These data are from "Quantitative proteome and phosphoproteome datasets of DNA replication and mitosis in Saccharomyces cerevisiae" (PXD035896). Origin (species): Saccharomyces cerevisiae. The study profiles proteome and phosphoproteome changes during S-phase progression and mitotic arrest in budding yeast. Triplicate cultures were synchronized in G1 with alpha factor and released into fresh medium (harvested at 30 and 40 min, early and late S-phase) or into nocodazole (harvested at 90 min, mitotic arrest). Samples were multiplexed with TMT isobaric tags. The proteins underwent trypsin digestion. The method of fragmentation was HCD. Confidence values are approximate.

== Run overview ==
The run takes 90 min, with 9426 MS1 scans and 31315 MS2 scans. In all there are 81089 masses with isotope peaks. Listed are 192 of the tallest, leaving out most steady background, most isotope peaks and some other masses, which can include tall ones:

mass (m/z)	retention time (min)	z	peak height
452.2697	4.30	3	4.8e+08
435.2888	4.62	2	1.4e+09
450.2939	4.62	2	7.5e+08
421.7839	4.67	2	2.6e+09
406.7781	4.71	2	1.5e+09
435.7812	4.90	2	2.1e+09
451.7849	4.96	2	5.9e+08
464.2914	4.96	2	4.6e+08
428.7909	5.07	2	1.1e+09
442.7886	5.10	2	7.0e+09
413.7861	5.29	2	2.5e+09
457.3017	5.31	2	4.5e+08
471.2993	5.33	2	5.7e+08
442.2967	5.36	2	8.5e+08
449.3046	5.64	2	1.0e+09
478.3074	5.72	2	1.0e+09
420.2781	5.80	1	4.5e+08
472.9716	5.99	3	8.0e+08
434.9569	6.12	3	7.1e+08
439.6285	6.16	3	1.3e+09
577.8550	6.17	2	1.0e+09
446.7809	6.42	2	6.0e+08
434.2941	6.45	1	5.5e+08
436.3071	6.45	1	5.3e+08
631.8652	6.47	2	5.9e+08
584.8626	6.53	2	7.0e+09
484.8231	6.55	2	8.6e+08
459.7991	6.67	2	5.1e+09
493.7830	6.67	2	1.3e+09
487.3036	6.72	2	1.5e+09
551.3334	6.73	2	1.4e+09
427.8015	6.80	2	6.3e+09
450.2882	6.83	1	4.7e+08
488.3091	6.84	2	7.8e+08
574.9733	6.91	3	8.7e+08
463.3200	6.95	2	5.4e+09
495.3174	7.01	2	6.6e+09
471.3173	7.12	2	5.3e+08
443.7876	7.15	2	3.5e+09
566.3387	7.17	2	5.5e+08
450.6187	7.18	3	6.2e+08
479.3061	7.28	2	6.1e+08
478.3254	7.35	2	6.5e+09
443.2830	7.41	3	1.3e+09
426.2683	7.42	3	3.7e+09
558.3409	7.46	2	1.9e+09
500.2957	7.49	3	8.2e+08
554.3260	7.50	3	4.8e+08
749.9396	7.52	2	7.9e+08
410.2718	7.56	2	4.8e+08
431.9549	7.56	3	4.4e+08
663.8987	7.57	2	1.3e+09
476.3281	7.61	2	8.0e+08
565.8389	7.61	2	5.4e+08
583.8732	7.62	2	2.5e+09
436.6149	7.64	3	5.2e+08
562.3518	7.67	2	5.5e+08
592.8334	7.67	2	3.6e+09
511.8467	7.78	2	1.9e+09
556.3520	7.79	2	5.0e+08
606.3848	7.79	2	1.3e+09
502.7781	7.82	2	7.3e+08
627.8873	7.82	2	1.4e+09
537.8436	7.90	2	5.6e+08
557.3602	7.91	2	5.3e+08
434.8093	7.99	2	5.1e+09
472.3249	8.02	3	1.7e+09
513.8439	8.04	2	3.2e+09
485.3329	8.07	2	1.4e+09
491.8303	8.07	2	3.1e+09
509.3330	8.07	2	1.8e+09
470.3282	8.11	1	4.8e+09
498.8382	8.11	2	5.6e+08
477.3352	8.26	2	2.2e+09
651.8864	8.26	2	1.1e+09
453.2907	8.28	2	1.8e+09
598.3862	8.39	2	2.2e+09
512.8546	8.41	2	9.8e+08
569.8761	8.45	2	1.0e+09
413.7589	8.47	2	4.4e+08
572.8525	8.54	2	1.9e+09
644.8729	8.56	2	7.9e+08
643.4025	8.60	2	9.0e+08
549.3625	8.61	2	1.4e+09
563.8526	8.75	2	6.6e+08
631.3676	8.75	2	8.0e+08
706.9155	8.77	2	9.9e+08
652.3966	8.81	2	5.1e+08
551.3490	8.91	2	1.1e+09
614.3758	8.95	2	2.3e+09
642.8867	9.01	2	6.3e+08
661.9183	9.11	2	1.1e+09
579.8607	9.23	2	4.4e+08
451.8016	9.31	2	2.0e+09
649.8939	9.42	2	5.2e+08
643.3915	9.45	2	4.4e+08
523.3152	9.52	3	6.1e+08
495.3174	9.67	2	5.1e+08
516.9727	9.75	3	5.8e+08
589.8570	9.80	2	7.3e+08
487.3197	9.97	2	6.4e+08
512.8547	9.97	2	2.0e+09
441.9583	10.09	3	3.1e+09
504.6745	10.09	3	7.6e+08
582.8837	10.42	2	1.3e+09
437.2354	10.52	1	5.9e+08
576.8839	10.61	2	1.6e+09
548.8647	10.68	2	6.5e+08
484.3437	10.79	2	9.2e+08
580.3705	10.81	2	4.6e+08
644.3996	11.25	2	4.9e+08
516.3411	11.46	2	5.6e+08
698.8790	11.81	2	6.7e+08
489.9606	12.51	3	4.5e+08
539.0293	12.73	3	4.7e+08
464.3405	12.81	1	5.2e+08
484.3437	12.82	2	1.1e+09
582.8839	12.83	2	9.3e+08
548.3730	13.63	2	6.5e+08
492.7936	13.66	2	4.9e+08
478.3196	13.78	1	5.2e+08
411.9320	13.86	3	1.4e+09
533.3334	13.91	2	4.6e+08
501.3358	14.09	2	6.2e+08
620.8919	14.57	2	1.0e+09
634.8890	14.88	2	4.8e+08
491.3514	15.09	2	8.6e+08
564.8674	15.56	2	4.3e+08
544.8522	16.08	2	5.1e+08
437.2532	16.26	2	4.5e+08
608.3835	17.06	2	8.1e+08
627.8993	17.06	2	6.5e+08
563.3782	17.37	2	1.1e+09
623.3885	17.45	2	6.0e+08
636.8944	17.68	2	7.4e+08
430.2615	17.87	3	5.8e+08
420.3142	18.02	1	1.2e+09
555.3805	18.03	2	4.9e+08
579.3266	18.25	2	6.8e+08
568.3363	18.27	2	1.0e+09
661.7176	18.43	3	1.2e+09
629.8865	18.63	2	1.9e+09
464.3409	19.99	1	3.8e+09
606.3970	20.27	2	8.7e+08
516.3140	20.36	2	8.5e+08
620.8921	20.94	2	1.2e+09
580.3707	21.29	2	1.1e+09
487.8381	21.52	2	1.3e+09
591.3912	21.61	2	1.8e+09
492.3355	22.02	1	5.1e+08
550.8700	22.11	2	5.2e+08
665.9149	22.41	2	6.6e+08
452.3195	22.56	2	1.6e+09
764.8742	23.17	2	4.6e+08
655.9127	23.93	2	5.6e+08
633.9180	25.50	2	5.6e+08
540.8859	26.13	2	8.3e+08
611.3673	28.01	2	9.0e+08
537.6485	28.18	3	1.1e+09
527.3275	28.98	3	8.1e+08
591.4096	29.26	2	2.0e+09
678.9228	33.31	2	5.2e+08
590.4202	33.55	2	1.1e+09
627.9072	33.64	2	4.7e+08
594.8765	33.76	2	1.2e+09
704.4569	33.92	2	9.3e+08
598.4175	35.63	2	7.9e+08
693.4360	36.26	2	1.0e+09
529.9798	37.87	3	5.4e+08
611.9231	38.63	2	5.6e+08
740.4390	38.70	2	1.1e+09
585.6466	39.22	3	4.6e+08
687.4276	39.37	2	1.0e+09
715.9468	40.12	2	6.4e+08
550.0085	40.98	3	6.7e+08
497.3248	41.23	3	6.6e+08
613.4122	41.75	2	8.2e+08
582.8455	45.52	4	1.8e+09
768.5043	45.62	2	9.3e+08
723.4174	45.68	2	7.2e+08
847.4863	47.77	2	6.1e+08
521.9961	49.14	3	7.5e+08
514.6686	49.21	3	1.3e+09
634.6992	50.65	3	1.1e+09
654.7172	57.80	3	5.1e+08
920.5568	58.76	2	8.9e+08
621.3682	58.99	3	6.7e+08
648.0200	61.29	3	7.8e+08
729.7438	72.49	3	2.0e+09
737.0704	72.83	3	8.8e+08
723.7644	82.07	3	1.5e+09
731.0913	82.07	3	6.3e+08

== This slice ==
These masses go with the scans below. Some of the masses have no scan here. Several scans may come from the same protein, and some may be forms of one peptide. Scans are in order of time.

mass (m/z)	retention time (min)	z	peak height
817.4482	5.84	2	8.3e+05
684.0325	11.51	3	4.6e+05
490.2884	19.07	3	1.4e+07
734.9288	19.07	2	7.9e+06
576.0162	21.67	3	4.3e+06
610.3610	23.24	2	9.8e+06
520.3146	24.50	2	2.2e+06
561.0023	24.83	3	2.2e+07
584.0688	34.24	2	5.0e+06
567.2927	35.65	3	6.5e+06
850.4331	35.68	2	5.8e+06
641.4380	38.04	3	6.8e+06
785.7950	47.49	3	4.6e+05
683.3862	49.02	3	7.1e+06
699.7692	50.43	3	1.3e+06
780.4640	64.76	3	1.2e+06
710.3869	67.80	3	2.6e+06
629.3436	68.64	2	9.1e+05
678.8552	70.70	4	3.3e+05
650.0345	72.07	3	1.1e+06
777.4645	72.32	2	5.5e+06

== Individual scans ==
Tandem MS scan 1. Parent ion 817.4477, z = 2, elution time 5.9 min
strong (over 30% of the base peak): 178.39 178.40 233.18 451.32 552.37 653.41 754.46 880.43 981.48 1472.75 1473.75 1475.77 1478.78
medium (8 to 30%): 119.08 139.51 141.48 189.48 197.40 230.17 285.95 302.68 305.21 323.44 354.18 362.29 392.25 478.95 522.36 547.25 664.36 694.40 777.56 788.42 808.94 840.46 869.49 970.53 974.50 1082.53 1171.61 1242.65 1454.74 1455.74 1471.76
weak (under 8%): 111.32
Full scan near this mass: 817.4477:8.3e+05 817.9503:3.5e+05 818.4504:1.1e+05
Ions assigned: {"451.32": "y1", "552.37": "y2", "653.41": "y3", "754.46": "y4", "869.49": "y5", "970.53": "y6", "1171.61": "y8", "1242.65": "y9", "392.25": "b1", "664.36": "b4", "880.43": "b6", "981.48": "b7", "1082.53": "b8", "808.94": "precursor-NH3^2", "305.21": "tag ion"}
Ranked matches:
- [+304.2071]-SASNTDTTTK[+304.2071], near certain

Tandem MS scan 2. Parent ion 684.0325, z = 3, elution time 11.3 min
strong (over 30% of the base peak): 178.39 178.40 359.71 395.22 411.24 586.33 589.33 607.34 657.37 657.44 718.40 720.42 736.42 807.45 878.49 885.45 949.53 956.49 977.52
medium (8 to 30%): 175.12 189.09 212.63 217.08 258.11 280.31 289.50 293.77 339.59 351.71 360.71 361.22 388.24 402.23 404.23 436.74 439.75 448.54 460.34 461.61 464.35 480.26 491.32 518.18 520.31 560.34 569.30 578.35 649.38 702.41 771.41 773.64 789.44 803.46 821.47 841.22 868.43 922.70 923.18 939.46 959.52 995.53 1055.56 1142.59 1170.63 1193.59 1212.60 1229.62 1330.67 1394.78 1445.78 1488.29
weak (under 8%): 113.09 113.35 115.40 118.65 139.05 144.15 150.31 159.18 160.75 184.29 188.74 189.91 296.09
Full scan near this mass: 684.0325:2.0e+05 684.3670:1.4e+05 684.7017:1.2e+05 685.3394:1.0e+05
Ions assigned: {"175.12": "y1", "361.22": "y3", "586.33": "y5", "657.37": "y6", "771.41": "y7", "885.45": "y8", "956.49": "y9", "1055.56": "y10", "1142.59": "y11", "1229.62": "y12", "1330.67": "y13", "520.31": "b2", "607.34": "b3", "720.42": "b4", "821.47": "b5", "995.53": "b7", "569.30": "y5-NH3", "868.43": "y8-NH3", "939.46": "y9-NH3", "1212.60": "y12-NH3", "589.33": "b3-H2O", "702.41": "b4-H2O", "803.46": "b5-H2O", "977.52": "b7-H2O", "189.09": "int(TS)"}
Ranked matches:
- [+304.2071]-SQSLTSSVANNAPQSVR, near certain

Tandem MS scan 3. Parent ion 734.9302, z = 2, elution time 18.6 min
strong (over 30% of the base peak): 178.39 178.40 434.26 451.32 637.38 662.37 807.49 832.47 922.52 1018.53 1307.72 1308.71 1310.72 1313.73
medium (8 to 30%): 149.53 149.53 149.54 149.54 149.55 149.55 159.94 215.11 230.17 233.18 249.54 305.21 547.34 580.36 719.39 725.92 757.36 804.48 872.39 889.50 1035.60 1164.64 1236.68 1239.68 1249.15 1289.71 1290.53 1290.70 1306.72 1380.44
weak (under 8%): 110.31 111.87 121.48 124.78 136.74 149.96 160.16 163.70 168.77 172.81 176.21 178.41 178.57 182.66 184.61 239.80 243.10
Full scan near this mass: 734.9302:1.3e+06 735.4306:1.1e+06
Ions assigned: {"451.32": "y1", "580.36": "y2", "637.38": "y3", "807.49": "y5", "922.52": "y6", "1035.60": "y7", "434.26": "b1", "547.34": "b2", "662.37": "b3", "719.39": "b4", "832.47": "b5", "889.50": "b6", "1018.53": "b7", "804.48": "a5", "725.92": "precursor-H2O^2", "305.21": "tag ion"}
Ranked matches:
- [+304.2071]-EIDGLGEK[+304.2071], near certain

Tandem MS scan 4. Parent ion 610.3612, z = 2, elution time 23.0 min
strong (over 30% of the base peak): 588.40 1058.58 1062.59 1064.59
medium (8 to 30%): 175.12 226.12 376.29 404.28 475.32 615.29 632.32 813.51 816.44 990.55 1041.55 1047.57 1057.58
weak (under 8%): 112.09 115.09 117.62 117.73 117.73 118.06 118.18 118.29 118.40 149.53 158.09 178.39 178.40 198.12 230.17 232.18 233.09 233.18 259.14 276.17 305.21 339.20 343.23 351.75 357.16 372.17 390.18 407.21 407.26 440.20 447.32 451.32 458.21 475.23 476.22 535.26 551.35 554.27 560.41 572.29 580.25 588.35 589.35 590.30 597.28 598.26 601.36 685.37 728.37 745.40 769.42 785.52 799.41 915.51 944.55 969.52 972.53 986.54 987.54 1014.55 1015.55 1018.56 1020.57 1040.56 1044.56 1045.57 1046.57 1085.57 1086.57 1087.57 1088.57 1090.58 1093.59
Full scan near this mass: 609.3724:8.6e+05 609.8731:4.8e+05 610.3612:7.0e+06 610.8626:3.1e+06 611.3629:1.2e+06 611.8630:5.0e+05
Ions assigned: {"175.12": "y1", "276.17": "y2", "407.21": "y3", "535.26": "y4", "632.32": "y5", "745.40": "y6", "816.44": "y7", "404.28": "b1", "475.32": "b2", "588.40": "b3", "813.51": "b5", "944.55": "b6", "158.09": "y1-NH3", "259.14": "y2-NH3", "390.18": "y3-NH3", "615.29": "y5-NH3", "728.37": "y6-NH3", "799.41": "y7-NH3", "376.29": "a1", "447.32": "a2", "560.41": "a3", "785.52": "a5", "601.36": "precursor-H2O^2", "339.20": "int(LPQ)", "357.16": "int(PQM)", "458.21": "int(PQMT)", "112.09": "immonium R-NH3", "305.21": "tag ion"}
Ranked matches:
- [+304.2071]-VALPQMTR, near certain

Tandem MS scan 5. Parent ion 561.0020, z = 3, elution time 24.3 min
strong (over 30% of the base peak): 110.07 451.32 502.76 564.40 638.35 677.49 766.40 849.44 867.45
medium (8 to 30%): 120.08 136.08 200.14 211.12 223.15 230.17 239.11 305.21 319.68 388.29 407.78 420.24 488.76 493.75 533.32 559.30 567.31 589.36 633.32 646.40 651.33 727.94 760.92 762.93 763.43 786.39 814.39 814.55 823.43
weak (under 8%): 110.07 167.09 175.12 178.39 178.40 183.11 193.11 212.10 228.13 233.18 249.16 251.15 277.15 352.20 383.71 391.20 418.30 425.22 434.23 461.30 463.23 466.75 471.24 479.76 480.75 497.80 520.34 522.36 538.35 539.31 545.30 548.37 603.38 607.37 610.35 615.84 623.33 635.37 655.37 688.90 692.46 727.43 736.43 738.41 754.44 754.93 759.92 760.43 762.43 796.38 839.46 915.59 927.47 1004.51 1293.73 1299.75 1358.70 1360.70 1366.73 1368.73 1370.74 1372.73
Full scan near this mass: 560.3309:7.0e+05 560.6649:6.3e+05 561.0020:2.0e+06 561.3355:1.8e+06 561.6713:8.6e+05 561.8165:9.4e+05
Ions assigned: {"451.32": "y1", "564.40": "y2", "677.49": "y3", "814.55": "y4", "407.78": "y4^2", "915.59": "y5", "420.24": "b1", "567.31": "b2", "638.35": "b3", "766.40": "b4", "867.45": "b5", "1004.51": "b6", "502.76": "b6^2", "559.30": "b7^2", "615.84": "b8^2", "849.44": "b5-H2O", "493.75": "b6-H2O^2", "539.31": "a2", "610.35": "a3", "738.41": "a4", "839.46": "a5", "211.12": "int(TH-CO)", "223.15": "int(HI-CO)", "239.11": "int(TH)", "251.15": "int(HI)", "352.20": "int(THI)", "110.07": "immonium H", "120.08": "immonium F", "305.21": "tag ion"}
Ranked matches:
- [+304.2071]-DFAQTHILK[+304.2071], near certain

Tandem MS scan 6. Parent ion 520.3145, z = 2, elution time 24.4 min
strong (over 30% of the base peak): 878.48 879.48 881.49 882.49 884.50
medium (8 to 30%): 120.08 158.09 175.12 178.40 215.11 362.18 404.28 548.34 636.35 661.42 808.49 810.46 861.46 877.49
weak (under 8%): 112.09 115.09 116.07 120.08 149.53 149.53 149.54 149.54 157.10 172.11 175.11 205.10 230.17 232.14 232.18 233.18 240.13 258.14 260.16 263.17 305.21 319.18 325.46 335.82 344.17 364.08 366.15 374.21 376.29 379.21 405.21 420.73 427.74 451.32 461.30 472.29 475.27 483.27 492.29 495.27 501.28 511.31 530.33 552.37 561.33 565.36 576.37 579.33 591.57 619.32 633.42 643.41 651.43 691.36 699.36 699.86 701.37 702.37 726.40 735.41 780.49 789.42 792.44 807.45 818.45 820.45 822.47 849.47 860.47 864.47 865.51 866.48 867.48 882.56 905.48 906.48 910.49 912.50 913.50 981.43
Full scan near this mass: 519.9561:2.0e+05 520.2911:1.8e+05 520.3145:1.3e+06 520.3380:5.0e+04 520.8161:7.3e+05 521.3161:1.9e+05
Ions assigned: {"175.12": "y1", "232.14": "y2", "379.21": "y3", "492.29": "y4", "579.33": "y5", "636.35": "y6", "404.28": "b1", "461.30": "b2", "548.34": "b3", "661.42": "b4", "808.49": "b5", "865.51": "b6", "158.09": "y1-NH3", "215.11": "y2-NH3", "362.18": "y3-NH3", "475.27": "y4-NH3", "619.32": "y6-NH3", "530.33": "b3-H2O", "643.41": "b4-H2O", "376.29": "a1", "633.42": "a4", "780.49": "a5", "511.31": "precursor-H2O^2", "240.13": "int(GSI-H2O)", "258.14": "int(GSI)", "405.21": "int(GSIF)", "112.09": "immonium R-NH3", "120.08": "immonium F", "305.21": "tag ion"}
Ranked matches:
- [+304.2071]-VGSIFGR, near certain

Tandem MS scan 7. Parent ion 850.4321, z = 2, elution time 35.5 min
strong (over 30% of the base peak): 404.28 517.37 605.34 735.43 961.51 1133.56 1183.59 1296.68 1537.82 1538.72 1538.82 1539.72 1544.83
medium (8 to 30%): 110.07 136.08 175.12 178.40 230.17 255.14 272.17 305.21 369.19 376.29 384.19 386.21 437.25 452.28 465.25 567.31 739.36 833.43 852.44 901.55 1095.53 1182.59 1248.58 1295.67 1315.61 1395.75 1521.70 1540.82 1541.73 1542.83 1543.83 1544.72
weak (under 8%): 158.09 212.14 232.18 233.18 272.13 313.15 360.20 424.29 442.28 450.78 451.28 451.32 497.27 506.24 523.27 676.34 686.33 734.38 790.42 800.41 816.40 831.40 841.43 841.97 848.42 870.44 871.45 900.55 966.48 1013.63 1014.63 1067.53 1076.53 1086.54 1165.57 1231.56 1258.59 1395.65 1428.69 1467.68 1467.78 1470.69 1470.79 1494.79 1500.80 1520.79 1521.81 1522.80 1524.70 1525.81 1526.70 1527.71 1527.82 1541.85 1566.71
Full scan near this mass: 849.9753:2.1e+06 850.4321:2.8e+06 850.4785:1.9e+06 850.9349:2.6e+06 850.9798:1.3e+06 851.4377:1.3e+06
Ions assigned: {"175.12": "y1", "272.17": "y2", "442.28": "y4", "605.34": "y5", "734.38": "y6", "848.42": "y7", "961.51": "y8", "1076.53": "y9", "1133.56": "y10", "1248.58": "y11", "452.28": "b1", "567.31": "b2", "739.36": "b4", "852.44": "b5", "966.48": "b6", "1095.53": "b7", "1258.59": "b8", "1315.61": "b9", "1428.69": "b10", "158.09": "y1-NH3", "255.14": "y2-NH3", "831.40": "y7-NH3", "1231.56": "y11-NH3", "424.29": "a1", "1067.53": "a7", "841.43": "precursor-H2O^2", "136.08": "immonium Y", "305.21": "tag ion"}
Ranked matches:
- [+304.2071]-FDGDLNEYGIPR, near certain

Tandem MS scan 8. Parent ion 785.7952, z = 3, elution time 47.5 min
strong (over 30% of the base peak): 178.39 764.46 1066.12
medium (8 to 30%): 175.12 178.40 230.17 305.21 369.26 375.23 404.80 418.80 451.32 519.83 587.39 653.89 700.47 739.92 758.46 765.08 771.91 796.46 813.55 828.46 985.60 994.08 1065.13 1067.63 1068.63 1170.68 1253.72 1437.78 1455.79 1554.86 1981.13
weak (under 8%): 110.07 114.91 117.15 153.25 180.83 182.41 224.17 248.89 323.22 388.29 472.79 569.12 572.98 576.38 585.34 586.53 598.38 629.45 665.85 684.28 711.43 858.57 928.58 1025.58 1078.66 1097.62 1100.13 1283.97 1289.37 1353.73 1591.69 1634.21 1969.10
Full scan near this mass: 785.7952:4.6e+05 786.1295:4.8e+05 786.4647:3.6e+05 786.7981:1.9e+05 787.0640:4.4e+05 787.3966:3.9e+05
Ions assigned: {"175.12": "y1", "375.23": "y3", "587.39": "y5", "700.47": "y6", "813.55": "y7", "928.58": "y8", "985.60": "y9", "1170.68": "y11", "369.26": "b1^2", "418.80": "b2^2", "519.83": "b3^2", "771.91": "b8^2", "828.46": "b9^2", "1981.13": "b12", "1253.72": "y12-CH4SO", "1455.79": "y13-CH4SO", "1554.86": "y14-CH4SO", "1353.73": "b6-NH3", "1025.58": "b13-H2O^2", "764.46": "precursor-CH4SO^3", "305.21": "tag ion"}
Ranked matches:
- [+304.2071]-K[+304.2071]VW[+15.9949]M[+15.9949]GQGDIILVSLR, very likely

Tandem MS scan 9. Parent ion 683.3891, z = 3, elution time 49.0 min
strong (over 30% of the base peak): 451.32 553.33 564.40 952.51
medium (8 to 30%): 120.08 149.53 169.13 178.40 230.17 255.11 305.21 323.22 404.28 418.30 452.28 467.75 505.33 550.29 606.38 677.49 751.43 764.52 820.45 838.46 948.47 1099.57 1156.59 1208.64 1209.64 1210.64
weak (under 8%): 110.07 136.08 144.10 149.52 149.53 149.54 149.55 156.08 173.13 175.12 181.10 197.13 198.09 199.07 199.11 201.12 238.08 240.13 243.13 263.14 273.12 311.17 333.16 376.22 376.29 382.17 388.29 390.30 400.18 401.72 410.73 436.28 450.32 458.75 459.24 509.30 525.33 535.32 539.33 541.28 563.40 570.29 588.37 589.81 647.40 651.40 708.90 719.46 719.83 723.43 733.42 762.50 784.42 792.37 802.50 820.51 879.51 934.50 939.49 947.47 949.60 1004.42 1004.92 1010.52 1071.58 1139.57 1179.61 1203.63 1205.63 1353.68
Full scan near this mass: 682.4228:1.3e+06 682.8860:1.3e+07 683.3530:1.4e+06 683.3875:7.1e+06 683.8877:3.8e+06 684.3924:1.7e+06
Ions assigned: {"451.32": "y1", "564.40": "y2", "677.49": "y3", "764.52": "y4", "949.60": "y6", "452.28": "b1", "553.33": "b2", "751.43": "b4", "838.46": "b5", "952.51": "b6", "1099.57": "b7", "1156.59": "b8", "535.32": "b2-H2O", "733.42": "b4-H2O", "820.45": "b5-H2O", "934.50": "b6-H2O", "1139.57": "b8-NH3", "1353.68": "b10-H2O", "525.33": "a2", "723.43": "a4", "1071.58": "a7", "173.13": "int(SI-CO)", "181.10": "int(TP-H2O)", "199.11": "int(TP)", "201.12": "int(SI)", "255.11": "int(GQS-H2O)", "273.12": "int(GQS)", "333.16": "int(FGQ)", "400.18": "int(PTSN)", "120.08": "immonium F", "305.21": "tag ion"}
Ranked matches:
- [+304.2071]-FTPTSNFGQSIIK[+304.2071], very likely

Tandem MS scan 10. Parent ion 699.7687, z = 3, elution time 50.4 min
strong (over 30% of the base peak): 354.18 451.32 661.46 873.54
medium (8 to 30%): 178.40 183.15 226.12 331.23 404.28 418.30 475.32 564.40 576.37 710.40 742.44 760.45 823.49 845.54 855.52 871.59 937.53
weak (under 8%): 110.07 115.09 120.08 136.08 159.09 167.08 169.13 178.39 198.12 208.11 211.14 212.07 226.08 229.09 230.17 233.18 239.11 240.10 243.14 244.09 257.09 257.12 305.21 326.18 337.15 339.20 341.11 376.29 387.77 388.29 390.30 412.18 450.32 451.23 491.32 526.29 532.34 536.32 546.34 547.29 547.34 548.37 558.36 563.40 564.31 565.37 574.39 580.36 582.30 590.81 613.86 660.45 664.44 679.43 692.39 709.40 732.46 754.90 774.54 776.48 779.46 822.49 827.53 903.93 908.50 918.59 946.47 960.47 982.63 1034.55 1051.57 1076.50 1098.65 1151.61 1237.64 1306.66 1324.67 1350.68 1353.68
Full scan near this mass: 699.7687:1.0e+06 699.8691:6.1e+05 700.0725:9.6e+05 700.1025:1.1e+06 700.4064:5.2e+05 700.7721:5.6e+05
Ions assigned: {"451.32": "y1", "564.40": "y2", "661.46": "y3", "331.23": "y3^2", "774.54": "y4", "387.77": "y4^2", "871.59": "y5", "404.28": "b1", "475.32": "b2", "576.37": "b3", "760.45": "b5", "873.54": "b6", "1098.65": "b8", "982.63": "y6-NH3", "558.36": "b3-H2O", "742.44": "b5-H2O", "855.52": "b6-H2O", "376.29": "a1", "548.37": "a3", "732.46": "a5", "845.54": "a6", "183.15": "int(IP-CO)", "198.12": "int(PQ-CO)", "211.14": "int(IP)", "226.12": "int(PQ)", "257.12": "int(QQ)", "339.20": "int(IPQ)", "354.18": "int(PQQ)", "451.23": "int(PQQP)", "564.31": "int(PQQPI)", "305.21": "tag ion"}
Ranked matches:
- [+304.2071]-VATPSIPQQPIPLK[+304.2071], near certain

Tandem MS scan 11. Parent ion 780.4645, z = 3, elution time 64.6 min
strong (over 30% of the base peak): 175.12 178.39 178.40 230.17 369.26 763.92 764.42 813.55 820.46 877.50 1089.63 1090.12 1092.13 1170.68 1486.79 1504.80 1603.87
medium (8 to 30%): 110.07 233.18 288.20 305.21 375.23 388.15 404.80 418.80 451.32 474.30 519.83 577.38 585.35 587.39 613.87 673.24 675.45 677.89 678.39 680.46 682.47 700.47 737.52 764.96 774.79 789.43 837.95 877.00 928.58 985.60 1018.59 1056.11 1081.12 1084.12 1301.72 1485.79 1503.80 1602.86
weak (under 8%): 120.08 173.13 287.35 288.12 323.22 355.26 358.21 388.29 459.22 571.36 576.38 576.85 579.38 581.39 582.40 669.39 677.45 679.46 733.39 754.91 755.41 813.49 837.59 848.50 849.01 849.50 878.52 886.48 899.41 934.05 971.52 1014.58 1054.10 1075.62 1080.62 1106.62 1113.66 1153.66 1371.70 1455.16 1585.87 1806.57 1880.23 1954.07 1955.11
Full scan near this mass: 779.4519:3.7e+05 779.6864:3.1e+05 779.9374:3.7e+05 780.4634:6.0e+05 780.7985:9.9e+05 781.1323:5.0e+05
Relative to scan 8, this peptide measures about 15.99 Da lighter. Shared peaks include scan 8's y1, y3, y5, y6, y7, y8, y9 and y11. Moved by the same mass, divided by the ion's charge: scan 8's b8^2 to 763.92, b9^2 to 820.46.
Ions assigned: {"175.12": "y1", "288.20": "y2", "375.23": "y3", "474.30": "y4", "587.39": "y5", "700.47": "y6", "813.55": "y7", "928.58": "y8", "985.60": "y9", "1113.66": "y10", "1170.68": "y11", "1301.72": "y12", "1503.80": "y13", "1602.86": "y14", "737.52": "b1", "369.26": "b1^2", "418.80": "b2^2", "519.83": "b3^2", "585.35": "b4^2", "613.87": "b5^2", "677.89": "b6^2", "763.92": "b8^2", "820.46": "b9^2", "877.00": "b10^2", "358.21": "y3-NH3", "682.47": "y6-H2O", "1153.66": "y11-NH3", "1485.79": "y13-H2O", "754.91": "b8-H2O^2", "305.21": "tag ion", "678.39": "b6^2 isotope", "755.41": "b8-H2O^2 isotope", "764.42": "b8^2 isotope", "877.50": "b10^2 isotope", "1504.80": "y13 isotope"}
Ranked matches:
- [+304.2071]-K[+304.2071]VW[+15.9949]MGQGDIILVSLR, very likely
- [+304.2071]-K[+304.2071]VWM[+15.9949]GQGDIILVSLR, long shot

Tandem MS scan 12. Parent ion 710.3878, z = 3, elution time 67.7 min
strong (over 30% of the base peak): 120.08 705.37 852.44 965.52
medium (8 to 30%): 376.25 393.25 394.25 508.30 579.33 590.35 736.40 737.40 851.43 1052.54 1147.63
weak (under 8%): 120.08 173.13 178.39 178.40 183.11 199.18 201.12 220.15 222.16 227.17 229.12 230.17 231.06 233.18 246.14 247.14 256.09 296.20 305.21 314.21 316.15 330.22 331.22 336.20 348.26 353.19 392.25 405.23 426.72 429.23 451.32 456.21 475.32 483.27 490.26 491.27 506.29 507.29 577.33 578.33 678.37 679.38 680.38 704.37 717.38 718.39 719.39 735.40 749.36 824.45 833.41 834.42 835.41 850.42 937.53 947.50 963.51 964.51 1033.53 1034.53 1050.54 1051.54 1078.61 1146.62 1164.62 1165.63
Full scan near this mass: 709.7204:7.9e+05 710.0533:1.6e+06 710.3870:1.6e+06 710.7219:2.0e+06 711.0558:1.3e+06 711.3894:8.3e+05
Ions assigned: none
Ranked matches: not identified

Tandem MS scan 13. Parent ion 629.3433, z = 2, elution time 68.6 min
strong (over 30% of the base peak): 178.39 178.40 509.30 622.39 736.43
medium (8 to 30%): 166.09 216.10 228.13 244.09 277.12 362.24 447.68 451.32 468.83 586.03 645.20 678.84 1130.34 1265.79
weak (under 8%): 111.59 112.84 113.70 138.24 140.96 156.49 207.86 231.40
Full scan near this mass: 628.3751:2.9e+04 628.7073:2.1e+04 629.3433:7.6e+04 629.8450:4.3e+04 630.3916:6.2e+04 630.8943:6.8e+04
Ions assigned: {"166.09": "y1", "362.24": "b1", "509.30": "b2", "622.39": "b3", "736.43": "b4", "277.12": "y2-H2O", "216.10": "int(NE-CO)", "228.13": "int(LN)", "244.09": "int(NE)"}
Ranked matches:
- [+304.2071]-GFLNLNEF, near certain

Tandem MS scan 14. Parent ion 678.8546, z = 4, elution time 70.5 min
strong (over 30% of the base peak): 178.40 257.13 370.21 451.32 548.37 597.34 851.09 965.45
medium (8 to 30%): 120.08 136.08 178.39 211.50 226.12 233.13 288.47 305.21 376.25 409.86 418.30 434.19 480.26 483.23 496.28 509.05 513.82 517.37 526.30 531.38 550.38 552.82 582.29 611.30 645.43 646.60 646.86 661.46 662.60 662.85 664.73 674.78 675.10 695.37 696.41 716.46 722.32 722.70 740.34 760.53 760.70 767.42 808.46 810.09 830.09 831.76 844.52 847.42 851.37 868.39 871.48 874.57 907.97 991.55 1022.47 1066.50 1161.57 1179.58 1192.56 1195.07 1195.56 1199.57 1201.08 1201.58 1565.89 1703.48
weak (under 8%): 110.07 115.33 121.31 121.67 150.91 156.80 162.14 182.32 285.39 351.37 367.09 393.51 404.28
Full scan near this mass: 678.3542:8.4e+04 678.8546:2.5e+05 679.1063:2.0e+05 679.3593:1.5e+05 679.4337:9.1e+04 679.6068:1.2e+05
Ions assigned: {"480.26": "y4", "611.30": "y5", "740.34": "y6", "868.39": "y7", "965.45": "y8", "483.23": "y8^2", "1066.50": "y9", "1179.58": "y10", "418.30": "b1", "531.38": "b2", "645.43": "b3", "716.46": "b4", "844.52": "b5", "991.55": "b6", "722.32": "y6-H2O", "851.37": "y7-NH3", "1161.57": "y10-H2O", "662.85": "precursor-CH4SO^4", "120.08": "immonium F", "305.21": "tag ion"}
Ranked matches:
- [+304.2071]-ILNAQM[+15.9949]IESNVLTPQEMSAFR, near certain

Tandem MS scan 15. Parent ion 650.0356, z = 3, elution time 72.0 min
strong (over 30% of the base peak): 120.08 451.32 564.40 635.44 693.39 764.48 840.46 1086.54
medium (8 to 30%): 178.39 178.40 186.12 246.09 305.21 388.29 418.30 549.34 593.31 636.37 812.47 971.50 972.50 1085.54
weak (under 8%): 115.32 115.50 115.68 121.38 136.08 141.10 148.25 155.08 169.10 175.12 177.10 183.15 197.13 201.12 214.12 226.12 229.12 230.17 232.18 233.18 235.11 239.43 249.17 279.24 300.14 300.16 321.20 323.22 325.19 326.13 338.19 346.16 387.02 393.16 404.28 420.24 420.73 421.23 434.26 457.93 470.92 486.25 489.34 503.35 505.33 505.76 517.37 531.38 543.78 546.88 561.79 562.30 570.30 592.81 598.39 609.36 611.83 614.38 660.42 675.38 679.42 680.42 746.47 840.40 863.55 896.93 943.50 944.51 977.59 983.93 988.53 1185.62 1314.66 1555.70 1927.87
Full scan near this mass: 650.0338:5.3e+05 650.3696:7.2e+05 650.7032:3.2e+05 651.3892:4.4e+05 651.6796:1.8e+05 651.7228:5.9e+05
Ions assigned: {"451.32": "y1", "564.40": "y2", "635.44": "y3", "764.48": "y4", "863.55": "y5", "977.59": "y6", "418.30": "b1", "549.34": "b2", "636.37": "b3", "693.39": "b4", "840.46": "b5", "971.50": "b6", "1085.54": "b7", "746.47": "y4-H2O", "675.38": "b4-H2O", "812.47": "a5", "943.50": "a6", "186.12": "int(NV-CO)", "201.12": "int(VE-CO)", "214.12": "int(NV)", "229.12": "int(VE)", "246.09": "int(MN)", "300.16": "int(VEA)", "393.16": "int(FMN)", "120.08": "immonium F", "305.21": "tag ion", "972.50": "b6 isotope"}
Ranked matches:
- [+304.2071]-LMSGFMNVEALK[+304.2071], near certain

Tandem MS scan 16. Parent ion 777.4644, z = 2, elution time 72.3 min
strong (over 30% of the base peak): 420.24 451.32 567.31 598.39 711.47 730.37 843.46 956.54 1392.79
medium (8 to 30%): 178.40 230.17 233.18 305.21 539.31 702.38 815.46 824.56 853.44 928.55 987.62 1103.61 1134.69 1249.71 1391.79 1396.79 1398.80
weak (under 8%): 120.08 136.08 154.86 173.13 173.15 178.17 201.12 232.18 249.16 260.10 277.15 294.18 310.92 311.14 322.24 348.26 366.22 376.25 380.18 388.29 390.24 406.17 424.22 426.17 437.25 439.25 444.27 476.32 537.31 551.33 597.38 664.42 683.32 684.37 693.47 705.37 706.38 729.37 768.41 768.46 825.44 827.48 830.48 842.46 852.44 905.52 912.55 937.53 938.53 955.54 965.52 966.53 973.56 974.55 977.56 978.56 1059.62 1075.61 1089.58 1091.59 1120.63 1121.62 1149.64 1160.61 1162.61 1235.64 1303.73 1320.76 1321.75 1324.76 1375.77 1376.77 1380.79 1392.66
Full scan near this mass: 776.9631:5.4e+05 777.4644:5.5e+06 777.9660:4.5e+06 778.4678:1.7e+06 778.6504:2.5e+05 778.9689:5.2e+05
Ions assigned: {"451.32": "y1", "598.39": "y2", "711.47": "y3", "824.56": "y4", "987.62": "y5", "1134.69": "y6", "420.24": "b1", "567.31": "b2", "730.37": "b3", "843.46": "b4", "956.54": "b5", "1103.61": "b6", "693.47": "y3-H2O", "825.44": "b4-H2O", "938.53": "b5-H2O", "539.31": "a2", "702.38": "a3", "815.46": "a4", "928.55": "a5", "1075.61": "a6", "768.46": "precursor-H2O^2", "249.16": "int(YL-CO)", "277.15": "int(YL)", "311.14": "int(FY)", "390.24": "int(YLL)", "424.22": "int(FYL)", "537.31": "int(FYLL)", "120.08": "immonium F", "136.08": "immonium Y", "305.21": "tag ion"}
Ranked matches:
- [+304.2071]-DFYLLFK[+304.2071], near certain

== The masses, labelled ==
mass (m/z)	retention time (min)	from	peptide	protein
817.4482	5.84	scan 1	[+304.2071]-SASNTDTTTK[+304.2071]	EDE1
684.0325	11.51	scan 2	[+304.2071]-SQSLTSSVANNAPQSVR	EDE1
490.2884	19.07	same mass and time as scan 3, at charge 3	[+304.2071]-EIDGLGEK[+304.2071]	EDE1
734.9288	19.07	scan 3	[+304.2071]-EIDGLGEK[+304.2071]	EDE1
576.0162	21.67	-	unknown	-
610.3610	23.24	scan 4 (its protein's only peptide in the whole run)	[+304.2071]-VALPQMTR	YAH1 (rests on one peptide)
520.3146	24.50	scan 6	[+304.2071]-VGSIFGR	SYP1
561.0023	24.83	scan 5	[+304.2071]-DFAQTHILK[+304.2071]	ARX1
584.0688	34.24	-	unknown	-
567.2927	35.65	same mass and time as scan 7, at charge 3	[+304.2071]-FDGDLNEYGIPR	EDE1
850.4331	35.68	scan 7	[+304.2071]-FDGDLNEYGIPR	EDE1
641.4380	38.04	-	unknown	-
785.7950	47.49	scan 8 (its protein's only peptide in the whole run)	[+304.2071]-K[+304.2071]VW[+15.9949]M[+15.9949]GQGDIILVSLR	TIF11 (rests on one peptide)
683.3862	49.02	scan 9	[+304.2071]-FTPTSNFGQSIIK[+304.2071]	EDE1
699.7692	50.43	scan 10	[+304.2071]-VATPSIPQQPIPLK[+304.2071]	EDE1
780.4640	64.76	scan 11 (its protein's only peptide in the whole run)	[+304.2071]-K[+304.2071]VW[+15.9949]MGQGDIILVSLR (site uncertain)	TIF11 (rests on one peptide)
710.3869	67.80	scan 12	unknown	-
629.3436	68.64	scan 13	[+304.2071]-GFLNLNEF	EDE1
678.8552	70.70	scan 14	[+304.2071]-ILNAQM[+15.9949]IESNVLTPQEMSAFR	SYP1
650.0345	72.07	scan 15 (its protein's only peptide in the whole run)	[+304.2071]-LMSGFMNVEALK[+304.2071]	CNE1 (rests on one peptide)
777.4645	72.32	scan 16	[+304.2071]-DFYLLFK[+304.2071]	SYP1

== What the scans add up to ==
- Scans 1, 2, 3, 7, 9, 10 and 13: 7 peptides of EH domain-containing and endocytosis protein 1 (EDE1, P34216). These scans cover residues 65-72, 486-498, 766-773, 898-907, 994-1022 and 1305-1318 of its 1381 residues.
- Scans 6, 14 and 16: 3 peptides of Suppressor of yeast profilin deletion (SYP1, P25623). These scans cover residues 38-44, 70-90 and 345-351 of its 870 residues.